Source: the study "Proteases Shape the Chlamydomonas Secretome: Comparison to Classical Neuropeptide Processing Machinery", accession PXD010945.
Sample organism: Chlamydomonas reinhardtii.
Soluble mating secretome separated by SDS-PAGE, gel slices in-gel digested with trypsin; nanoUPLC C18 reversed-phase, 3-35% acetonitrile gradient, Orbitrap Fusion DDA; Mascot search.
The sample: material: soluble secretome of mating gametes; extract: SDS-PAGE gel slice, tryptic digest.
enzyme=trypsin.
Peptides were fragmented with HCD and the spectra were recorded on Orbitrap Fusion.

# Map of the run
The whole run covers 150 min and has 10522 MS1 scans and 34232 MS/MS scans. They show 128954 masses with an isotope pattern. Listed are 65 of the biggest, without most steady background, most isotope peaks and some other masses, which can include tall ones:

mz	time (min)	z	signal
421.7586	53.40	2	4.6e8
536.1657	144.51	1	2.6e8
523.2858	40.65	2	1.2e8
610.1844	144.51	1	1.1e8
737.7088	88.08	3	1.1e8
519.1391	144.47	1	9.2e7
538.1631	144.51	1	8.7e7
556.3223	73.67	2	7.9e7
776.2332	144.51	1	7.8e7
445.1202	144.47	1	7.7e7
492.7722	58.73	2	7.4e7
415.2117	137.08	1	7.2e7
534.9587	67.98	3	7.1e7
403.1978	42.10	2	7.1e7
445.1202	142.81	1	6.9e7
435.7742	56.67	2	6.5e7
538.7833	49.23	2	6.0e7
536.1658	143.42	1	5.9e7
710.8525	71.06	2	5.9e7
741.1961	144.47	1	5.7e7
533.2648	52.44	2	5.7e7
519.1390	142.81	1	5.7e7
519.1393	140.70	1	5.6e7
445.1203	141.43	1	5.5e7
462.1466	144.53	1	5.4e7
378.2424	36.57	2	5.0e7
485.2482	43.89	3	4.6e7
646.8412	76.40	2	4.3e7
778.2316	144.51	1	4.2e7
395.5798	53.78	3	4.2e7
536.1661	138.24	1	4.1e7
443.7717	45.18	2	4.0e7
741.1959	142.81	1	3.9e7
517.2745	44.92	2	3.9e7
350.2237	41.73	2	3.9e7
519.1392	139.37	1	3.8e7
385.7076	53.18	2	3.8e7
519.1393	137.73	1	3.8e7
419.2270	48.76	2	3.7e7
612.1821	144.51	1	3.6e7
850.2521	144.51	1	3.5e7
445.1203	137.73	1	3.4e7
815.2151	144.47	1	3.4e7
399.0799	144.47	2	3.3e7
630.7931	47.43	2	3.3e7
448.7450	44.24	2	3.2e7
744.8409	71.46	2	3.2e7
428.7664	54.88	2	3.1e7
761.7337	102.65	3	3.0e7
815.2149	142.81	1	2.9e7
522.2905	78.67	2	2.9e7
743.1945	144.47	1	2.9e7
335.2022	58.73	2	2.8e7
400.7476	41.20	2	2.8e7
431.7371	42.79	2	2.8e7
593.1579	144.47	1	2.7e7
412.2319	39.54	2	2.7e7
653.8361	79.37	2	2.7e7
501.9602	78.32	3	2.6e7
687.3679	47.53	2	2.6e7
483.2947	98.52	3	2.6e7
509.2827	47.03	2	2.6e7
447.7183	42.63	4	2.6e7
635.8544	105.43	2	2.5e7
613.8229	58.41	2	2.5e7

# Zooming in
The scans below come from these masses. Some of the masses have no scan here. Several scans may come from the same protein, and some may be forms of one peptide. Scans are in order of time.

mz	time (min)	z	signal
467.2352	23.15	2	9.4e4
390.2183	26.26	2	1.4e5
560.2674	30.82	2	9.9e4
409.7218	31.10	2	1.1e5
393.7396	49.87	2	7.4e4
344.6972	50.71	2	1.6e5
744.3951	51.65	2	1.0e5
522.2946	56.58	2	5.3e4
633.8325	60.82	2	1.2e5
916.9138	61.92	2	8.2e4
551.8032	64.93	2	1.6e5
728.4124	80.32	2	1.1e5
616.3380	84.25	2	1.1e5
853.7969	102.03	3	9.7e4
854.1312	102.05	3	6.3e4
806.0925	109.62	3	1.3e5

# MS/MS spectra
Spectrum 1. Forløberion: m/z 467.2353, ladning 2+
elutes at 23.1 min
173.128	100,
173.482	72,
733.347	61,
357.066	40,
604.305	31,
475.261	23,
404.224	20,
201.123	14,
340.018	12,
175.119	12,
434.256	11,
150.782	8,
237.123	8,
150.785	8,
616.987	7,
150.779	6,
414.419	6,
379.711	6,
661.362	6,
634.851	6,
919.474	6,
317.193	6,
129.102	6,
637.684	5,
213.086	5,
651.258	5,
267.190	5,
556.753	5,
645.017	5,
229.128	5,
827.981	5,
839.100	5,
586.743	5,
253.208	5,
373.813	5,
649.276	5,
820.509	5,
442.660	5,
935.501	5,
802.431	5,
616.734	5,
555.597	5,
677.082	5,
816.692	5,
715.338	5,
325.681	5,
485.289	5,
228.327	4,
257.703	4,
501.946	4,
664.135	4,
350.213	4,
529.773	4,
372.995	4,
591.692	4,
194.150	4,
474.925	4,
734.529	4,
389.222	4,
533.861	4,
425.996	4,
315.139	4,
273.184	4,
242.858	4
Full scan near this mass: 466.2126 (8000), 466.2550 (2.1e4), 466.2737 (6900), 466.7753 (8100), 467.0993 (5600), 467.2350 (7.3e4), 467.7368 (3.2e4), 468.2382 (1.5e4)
Annotated peaks: 175.119 (y1); 317.193 (y3); 404.224 (y4); 475.261 (y5); 604.305 (y6); 733.347 (y7); 201.123 (b2); 229.128 (y2-NH3); 715.338 (y7-H2O); 173.128 (a2)
Top hit: SLEEASAAR
Posterior probability: 99%
Other possibilities: nothing close
Protein: indole-3-glycerol-phosphate synthase (CHLRE_13g575800v5, A0A2K3D004)

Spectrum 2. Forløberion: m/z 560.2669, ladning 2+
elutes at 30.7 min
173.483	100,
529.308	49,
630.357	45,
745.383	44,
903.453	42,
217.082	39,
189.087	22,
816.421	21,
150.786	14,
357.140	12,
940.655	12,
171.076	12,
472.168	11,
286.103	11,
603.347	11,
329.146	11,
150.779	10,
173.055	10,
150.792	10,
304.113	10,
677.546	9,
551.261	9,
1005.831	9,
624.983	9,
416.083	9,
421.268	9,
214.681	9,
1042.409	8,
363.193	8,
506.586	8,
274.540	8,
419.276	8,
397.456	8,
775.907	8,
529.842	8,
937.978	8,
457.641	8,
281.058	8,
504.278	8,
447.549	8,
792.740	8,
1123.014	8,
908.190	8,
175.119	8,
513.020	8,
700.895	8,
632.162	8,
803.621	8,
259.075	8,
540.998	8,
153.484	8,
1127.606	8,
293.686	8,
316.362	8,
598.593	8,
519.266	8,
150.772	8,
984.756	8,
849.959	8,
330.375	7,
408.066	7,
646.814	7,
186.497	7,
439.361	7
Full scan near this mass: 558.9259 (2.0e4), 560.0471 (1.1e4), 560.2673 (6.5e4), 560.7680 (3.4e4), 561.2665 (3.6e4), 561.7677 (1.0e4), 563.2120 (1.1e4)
Annotated peaks: 175.119 (y1); 529.308 (y5); 630.357 (y6); 745.383 (y7); 816.421 (y8); 903.453 (y9); 217.082 (b2); 304.113 (b3); 286.103 (b3-H2O); 357.140 (b4-H2O); 472.168 (b5-H2O); 189.087 (a2); 551.261 (parent-H2O++)
Top hit: TDSADTPSGLR
Posterior probability: 99%
Other possibilities: nothing close
Protein: indole-3-glycerol-phosphate synthase (CHLRE_13g575800v5, A0A2K3D004)

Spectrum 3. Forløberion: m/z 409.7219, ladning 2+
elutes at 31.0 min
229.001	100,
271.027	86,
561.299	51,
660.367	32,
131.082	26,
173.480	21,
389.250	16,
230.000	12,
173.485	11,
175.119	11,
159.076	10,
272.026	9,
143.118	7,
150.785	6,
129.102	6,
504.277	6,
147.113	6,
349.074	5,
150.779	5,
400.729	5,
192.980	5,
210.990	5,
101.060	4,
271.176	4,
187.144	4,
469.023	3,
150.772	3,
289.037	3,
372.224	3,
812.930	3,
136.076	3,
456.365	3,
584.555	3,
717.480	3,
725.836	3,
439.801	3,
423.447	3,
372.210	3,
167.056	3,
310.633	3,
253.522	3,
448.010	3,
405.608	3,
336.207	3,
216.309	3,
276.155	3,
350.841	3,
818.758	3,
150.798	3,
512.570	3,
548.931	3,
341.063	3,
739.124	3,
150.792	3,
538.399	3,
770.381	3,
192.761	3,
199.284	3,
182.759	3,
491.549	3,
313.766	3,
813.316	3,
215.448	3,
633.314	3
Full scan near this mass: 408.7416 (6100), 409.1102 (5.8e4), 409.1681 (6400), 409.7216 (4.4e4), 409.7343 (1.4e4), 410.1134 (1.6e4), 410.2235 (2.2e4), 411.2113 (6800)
Annotated peaks: 175.119 (y1); 389.250 (y3); 504.277 (y4); 561.299 (y5); 660.367 (y6); 159.076 (b2); 271.176 (y2-NH3); 372.224 (y3-NH3); 131.082 (a2)
Top hit: SAVGDTLR
Posterior probability: 99%
Other possibilities: nothing close
Protein: PDZ domain-containing protein (CHLRE_02g088400v5, A0A2K3E132)

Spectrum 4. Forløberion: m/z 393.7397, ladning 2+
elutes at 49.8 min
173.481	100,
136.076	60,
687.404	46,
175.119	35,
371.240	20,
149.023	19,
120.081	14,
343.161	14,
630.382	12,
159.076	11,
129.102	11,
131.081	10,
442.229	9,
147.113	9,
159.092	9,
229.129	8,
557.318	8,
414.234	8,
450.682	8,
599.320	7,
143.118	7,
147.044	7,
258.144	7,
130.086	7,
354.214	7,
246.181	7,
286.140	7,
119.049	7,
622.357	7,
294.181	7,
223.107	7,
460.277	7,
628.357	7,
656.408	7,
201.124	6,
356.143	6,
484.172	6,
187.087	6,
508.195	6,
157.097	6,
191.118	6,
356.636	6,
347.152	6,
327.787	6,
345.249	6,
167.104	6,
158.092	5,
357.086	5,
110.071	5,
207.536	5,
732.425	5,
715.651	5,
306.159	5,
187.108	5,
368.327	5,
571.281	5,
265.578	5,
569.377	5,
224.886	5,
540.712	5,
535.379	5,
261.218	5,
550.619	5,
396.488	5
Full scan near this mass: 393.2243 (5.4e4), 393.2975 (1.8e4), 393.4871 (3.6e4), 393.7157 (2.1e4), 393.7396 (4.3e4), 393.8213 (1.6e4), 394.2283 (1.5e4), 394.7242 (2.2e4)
Annotated peaks: 147.113 (y1); 246.181 (y2); 345.249 (y3); 460.277 (y4); 630.382 (y6); 687.404 (y7); 157.097 (b2); 442.229 (b5); 130.086 (y1-NH3); 622.357 (b7-H2O); 129.102 (a2); 414.234 (a5)
Top hit: VGGLDVVK
Posterior probability: 99%
Other possibilities: nothing close
Protein: Globin (CHLRE_16g662750v5, A0A2K3CTN8)

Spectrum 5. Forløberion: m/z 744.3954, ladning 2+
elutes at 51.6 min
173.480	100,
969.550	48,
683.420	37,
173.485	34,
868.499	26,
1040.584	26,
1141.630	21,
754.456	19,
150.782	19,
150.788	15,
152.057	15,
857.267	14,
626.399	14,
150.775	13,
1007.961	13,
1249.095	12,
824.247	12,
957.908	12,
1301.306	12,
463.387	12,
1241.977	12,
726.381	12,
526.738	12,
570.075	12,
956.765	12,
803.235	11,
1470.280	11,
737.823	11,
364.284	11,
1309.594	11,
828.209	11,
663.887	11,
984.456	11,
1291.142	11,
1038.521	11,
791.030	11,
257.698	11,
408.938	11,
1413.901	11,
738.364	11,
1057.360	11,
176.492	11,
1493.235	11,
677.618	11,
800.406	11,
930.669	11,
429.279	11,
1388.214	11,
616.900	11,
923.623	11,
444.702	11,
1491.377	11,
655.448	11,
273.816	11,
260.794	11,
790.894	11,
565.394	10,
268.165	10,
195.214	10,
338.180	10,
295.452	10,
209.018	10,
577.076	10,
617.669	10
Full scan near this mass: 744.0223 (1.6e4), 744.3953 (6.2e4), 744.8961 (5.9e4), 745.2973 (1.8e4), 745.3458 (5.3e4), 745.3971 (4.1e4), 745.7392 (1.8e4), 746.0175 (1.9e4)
Annotated peaks: 626.399 (y5); 683.420 (y6); 754.456 (y7); 868.499 (y8); 969.550 (y9); 1040.584 (y10); 1141.630 (y11)
Top hit: TGTSTATNAGPLLQR
Posterior probability: 99%
Other possibilities: nothing close
Protein: Globin (CHLRE_16g662750v5, A0A2K3CTN8)

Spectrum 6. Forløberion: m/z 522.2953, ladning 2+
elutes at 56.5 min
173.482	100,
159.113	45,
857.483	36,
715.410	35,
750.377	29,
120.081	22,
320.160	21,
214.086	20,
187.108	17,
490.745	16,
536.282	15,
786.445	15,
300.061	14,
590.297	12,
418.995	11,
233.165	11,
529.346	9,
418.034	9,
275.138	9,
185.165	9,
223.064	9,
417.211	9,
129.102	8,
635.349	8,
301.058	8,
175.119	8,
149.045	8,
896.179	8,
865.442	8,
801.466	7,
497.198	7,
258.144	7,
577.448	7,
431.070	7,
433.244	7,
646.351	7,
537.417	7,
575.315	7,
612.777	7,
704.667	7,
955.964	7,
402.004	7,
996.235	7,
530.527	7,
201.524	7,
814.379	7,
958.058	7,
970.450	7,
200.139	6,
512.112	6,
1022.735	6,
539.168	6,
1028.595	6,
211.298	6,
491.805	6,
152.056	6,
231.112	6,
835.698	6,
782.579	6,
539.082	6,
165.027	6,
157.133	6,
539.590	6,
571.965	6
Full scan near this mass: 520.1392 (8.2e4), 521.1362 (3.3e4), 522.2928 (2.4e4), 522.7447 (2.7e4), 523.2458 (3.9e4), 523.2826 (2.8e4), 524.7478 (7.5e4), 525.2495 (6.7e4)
Annotated peaks: 175.119 (y1); 529.346 (y4); 715.410 (y6); 786.445 (y7); 857.483 (y8); 187.108 (b2); 258.144 (b3); 159.113 (a2)
Top hit: SVAAGEQLLR
Posterior probability: 99%
Other possibilities: nothing close
Protein: SET domain-containing protein (CHLRE_16g681014v5, A0A2K3CVZ4)

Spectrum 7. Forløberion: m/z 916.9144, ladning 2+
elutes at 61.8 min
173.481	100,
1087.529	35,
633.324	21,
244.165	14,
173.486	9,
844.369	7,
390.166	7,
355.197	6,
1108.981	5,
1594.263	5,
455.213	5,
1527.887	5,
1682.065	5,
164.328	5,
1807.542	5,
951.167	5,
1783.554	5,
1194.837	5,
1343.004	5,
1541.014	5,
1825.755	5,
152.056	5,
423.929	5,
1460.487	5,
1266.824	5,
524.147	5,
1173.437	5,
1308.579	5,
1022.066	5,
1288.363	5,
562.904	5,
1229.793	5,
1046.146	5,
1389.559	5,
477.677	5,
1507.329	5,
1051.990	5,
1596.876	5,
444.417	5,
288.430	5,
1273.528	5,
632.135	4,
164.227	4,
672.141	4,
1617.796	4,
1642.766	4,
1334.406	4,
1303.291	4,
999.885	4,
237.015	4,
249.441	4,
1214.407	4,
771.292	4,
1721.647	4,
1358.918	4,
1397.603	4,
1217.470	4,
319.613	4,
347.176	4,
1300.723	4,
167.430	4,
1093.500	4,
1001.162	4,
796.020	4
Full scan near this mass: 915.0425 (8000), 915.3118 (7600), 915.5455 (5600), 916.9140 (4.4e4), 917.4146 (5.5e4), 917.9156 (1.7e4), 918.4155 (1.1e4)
Annotated peaks: nothing assigned
Top hit: unassigned

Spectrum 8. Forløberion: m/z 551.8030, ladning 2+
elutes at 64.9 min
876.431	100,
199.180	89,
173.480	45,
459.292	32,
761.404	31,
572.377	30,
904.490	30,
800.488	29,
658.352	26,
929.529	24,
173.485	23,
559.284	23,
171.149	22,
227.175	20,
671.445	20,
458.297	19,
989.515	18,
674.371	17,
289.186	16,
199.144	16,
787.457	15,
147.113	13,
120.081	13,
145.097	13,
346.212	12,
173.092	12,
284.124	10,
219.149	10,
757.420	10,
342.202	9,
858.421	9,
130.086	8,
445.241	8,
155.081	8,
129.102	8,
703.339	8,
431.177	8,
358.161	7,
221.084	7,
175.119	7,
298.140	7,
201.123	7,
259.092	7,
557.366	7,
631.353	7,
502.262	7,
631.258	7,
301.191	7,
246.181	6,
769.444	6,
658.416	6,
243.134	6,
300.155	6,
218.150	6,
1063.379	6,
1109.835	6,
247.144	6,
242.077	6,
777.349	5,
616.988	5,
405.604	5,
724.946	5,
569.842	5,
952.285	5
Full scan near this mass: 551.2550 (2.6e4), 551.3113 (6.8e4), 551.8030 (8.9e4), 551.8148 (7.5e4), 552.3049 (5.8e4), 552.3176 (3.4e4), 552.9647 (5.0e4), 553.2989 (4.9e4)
Annotated peaks: 147.113 (y1); 246.181 (y2); 674.371 (y6); 761.404 (y7); 876.431 (y8); 989.515 (y9); 227.175 (b2); 342.202 (b3); 129.102 (y1-H2O); 130.086 (y1-NH3); 858.421 (y8-H2O); 199.180 (a2); 300.155 (internal-GLE); 358.161 (internal-EEV)
Top hit: LLDSGLEEVK
Posterior probability: 99%
Other possibilities: nothing close
Protein: HNH nuclease domain-containing protein (CHLRE_12g491250v5, A8ILS7)
Probably co-isolated: ATEEVLGLAAK, 2+, precursor 551.31. Ions: 173.092 (b2); 218.150 (y2); 289.186 (y3); 431.177 (b4); 459.292 (y5); 572.377 (y6); 671.445 (y7); 800.488 (y8); 929.529 (y9)

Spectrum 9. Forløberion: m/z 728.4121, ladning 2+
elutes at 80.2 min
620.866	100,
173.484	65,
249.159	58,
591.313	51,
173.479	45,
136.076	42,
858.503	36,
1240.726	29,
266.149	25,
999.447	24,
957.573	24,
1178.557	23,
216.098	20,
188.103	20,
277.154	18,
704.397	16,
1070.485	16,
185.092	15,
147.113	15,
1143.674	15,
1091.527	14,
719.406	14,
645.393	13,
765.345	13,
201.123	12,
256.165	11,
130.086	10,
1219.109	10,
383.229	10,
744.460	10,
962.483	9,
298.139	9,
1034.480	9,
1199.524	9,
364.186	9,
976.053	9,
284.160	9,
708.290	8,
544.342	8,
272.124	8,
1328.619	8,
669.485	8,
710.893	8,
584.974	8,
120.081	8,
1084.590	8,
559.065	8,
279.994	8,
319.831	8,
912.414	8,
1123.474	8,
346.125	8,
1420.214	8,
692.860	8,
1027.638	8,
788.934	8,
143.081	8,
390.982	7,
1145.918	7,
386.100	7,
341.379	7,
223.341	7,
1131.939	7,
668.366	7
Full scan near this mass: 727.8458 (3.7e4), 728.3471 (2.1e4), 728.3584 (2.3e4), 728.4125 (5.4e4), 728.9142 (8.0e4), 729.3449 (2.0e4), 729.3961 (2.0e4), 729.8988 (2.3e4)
Annotated peaks: 147.113 (y1); 544.342 (y5); 645.393 (y6); 744.460 (y7); 858.503 (y8); 957.573 (y9); 1143.674 (y11); 1240.726 (y12); 620.866 (y12++); 216.098 (b2); 130.086 (y1-NH3); 188.103 (a2); 719.406 (parent-H2O++); 266.149 (internal-PSV-H2O); 284.160 (internal-PSV); 383.229 (internal-PSVV)
Top hit: NTPSVVNVTNLAVK
Posterior probability: 99%
Other possibilities: nothing close
Protein: PDZ domain-containing protein (CHLRE_02g088400v5, A0A2K3E132)
Probably co-isolated: LYSEEELPAEFK, 2+, precursor 727.86. Ions: 277.154 (b2); 364.186 (b3); 591.313 (y5); 704.397 (y6); 962.483 (y8); 1091.527 (y9); 1178.557 (y10)

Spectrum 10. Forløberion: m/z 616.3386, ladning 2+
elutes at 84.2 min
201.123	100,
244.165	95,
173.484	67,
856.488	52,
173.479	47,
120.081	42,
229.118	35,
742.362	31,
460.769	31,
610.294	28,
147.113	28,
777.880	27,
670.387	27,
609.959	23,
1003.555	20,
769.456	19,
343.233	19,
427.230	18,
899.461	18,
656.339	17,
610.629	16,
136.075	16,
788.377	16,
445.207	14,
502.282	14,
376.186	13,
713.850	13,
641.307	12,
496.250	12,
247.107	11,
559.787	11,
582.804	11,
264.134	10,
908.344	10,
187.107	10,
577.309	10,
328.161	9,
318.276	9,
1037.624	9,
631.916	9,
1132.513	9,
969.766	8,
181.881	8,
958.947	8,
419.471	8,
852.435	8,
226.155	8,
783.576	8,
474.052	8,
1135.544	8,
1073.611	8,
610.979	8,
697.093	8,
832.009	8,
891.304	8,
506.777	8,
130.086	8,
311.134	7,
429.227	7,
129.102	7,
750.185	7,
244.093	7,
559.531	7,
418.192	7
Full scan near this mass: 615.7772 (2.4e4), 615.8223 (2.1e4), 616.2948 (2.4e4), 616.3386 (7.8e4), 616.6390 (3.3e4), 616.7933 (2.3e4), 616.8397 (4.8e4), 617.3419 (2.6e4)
Annotated peaks: 147.113 (y1); 244.165 (y2); 343.233 (y3); 670.387 (y6); 769.456 (y7); 856.488 (y8); 1003.555 (y9); 502.282 (y9++); 229.118 (b2); 376.186 (b3); 129.102 (y1-H2O); 130.086 (y1-NH3); 226.155 (y2-H2O); 445.207 (b4-H2O); 201.123 (a2); 187.107 (internal-SV); 328.161 (internal-QQA); 427.230 (internal-VQQA); 120.081 (F immonium)
Top hit: DLFSVQQAVPK
Posterior probability: 99%
Other possibilities: nothing close
Protein: indole-3-glycerol-phosphate synthase (CHLRE_13g575800v5, A0A2K3D004)

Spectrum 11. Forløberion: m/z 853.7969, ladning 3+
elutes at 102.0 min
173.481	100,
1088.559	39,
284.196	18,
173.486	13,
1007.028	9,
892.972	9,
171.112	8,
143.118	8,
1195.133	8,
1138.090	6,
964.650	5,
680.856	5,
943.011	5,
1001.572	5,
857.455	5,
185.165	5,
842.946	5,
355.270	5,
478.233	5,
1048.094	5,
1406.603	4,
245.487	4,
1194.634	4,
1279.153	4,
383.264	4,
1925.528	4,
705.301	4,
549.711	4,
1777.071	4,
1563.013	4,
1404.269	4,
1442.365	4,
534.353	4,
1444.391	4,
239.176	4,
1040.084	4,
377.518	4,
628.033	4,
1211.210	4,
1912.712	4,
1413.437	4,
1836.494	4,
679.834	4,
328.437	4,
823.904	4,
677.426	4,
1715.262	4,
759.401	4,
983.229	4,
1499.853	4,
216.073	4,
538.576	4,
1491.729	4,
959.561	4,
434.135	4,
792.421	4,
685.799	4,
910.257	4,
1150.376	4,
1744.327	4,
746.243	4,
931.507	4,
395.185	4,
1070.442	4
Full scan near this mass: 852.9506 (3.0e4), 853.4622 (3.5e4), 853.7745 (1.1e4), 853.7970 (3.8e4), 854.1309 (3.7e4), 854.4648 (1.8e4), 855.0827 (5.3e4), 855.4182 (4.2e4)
Annotated peaks: 931.507 (y9); 857.455 (y16++); 892.972 (y17++); 1007.028 (y19++); 1088.559 (y20++); 1138.090 (y21++); 1194.634 (y22++); 171.112 (b2); 284.196 (b3); 383.264 (b4); 1001.572 (b9); 143.118 (a2); 355.270 (a4); 1195.133 (y22++ isotope)
Top hit: AVLVYEVARPTPETTSAELAELAK at M+1
Posterior probability: 90%
Other possibilities: nothing close
Protein: indole-3-glycerol-phosphate synthase (CHLRE_13g575800v5, A0A2K3D004)

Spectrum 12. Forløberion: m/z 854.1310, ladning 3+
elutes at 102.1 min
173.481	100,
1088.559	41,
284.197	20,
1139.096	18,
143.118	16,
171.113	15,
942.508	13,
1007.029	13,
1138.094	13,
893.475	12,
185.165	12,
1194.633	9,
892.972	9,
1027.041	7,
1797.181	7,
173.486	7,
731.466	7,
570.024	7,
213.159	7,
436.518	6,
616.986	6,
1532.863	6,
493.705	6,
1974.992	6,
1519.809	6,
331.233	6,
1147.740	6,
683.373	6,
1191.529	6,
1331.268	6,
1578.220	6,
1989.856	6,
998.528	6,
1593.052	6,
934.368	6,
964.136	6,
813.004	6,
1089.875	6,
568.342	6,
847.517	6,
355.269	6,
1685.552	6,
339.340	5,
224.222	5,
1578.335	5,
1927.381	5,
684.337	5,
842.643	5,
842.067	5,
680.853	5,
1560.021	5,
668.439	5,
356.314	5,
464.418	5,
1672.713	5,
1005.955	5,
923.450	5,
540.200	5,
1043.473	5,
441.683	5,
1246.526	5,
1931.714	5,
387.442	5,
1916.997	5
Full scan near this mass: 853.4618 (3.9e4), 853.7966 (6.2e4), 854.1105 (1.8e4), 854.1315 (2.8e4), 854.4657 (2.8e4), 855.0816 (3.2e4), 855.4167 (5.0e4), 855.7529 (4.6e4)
Annotated peaks: 331.233 (y3); 892.972 (y17++); 942.508 (y18++); 1007.029 (y19++); 1088.559 (y20++); 1138.094 (y21++); 1194.633 (y22++); 171.113 (b2); 284.197 (b3); 893.475 (b17++); 143.118 (a2)
Top hit: AVLVYEVARPTPETTSAELAELAK at M+2
Posterior probability: 90%
Other possibilities: nothing close
Protein: indole-3-glycerol-phosphate synthase (CHLRE_13g575800v5, A0A2K3D004)

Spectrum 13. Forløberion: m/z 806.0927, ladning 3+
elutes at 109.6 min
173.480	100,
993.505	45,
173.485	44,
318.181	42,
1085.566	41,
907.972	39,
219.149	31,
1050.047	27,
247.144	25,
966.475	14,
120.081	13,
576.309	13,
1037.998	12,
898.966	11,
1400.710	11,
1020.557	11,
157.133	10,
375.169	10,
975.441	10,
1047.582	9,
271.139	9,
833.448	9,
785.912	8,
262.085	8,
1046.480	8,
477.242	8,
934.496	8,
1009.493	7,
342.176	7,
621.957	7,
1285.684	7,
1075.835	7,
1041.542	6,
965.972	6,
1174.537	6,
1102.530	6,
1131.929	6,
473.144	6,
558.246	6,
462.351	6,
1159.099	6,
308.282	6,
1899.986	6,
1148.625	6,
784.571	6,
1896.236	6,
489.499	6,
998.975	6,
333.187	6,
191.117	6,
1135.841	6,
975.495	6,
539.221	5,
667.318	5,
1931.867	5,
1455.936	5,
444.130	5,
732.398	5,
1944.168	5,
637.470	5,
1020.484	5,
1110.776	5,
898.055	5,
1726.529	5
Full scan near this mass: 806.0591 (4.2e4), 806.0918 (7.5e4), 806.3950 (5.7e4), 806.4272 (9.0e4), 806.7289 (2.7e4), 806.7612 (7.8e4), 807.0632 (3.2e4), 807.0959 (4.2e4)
Annotated peaks: 333.187 (y3); 477.242 (y5); 576.309 (y6); 732.398 (y8); 833.448 (y9); 934.496 (y10); 1047.582 (y11); 1148.625 (y12); 1285.684 (y13); 1400.710 (y14); 785.912 (y16++); 907.972 (y18++); 993.505 (y20++); 1050.047 (y21++); 1085.566 (y22++); 1159.099 (y23++); 247.144 (b2); 318.181 (b3); 898.966 (y18-H2O++); 1041.542 (y21-NH3++); 219.149 (a2); 667.318 (internal-PFGLDH); 120.081 (F immonium)
Top hit: VFAIGNPFGLDHTLTTGVVSGTGR
Posterior probability: 99%
Other possibilities: nothing close
Protein: PDZ domain-containing protein (CHLRE_02g088400v5, A0A2K3E132)
Probably co-isolated: AAAGAGSGSGSEILLQAFNWESHR, 3+, precursor 806.06. Ions: 271.139 (b4); 342.176 (b5); 975.441 (y7); 1046.480 (y8); 1174.537 (y9)

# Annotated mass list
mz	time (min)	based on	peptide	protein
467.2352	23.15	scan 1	SLEEASAAR	indole-3-glycerol-phosphate synthase (A0A2K3D004)
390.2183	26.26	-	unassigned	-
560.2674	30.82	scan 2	TDSADTPSGLR	indole-3-glycerol-phosphate synthase (A0A2K3D004)
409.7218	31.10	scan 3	SAVGDTLR	PDZ domain-containing protein (A0A2K3E132)
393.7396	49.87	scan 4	VGGLDVVK	Globin (A0A2K3CTN8)
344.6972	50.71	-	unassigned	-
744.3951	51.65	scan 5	TGTSTATNAGPLLQR	Globin (A0A2K3CTN8)
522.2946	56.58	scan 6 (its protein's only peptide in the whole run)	SVAAGEQLLR	SET domain-containing protein (A0A2K3CVZ4) (rests on one peptide)
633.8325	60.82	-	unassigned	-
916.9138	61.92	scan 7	unassigned	-
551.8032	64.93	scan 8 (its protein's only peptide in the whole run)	LLDSGLEEVK	HNH nuclease domain-containing protein (A8ILS7) (rests on one peptide)
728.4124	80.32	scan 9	NTPSVVNVTNLAVK	PDZ domain-containing protein (A0A2K3E132)
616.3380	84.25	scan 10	DLFSVQQAVPK	indole-3-glycerol-phosphate synthase (A0A2K3D004)
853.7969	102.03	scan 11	AVLVYEVARPTPETTSAELAELAK at M+1	indole-3-glycerol-phosphate synthase (A0A2K3D004)
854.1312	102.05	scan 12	AVLVYEVARPTPETTSAELAELAK at M+2	indole-3-glycerol-phosphate synthase (A0A2K3D004)
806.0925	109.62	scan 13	VFAIGNPFGLDHTLTTGVVSGTGR	PDZ domain-containing protein (A0A2K3E132)

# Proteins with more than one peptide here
- Scans 1, 2, 10, 11 and 12: 4 peptides of indole-3-glycerol-phosphate synthase (CHLRE_13g575800v5, A0A2K3D004). These scans cover residues 76-99, 114-135 and 247-255 of its 291 residues.
- Scans 3, 9 and 13: 3 peptides of PDZ domain-containing protein (CHLRE_02g088400v5, A0A2K3E132). These scans cover residues 58-71, 219-242 and 395-402 of its 432 residues.
- Scans 4 and 5: 2 peptides of Globin (CHLRE_16g662750v5, A0A2K3CTN8). These scans cover residues 41-63 of its 395 residues.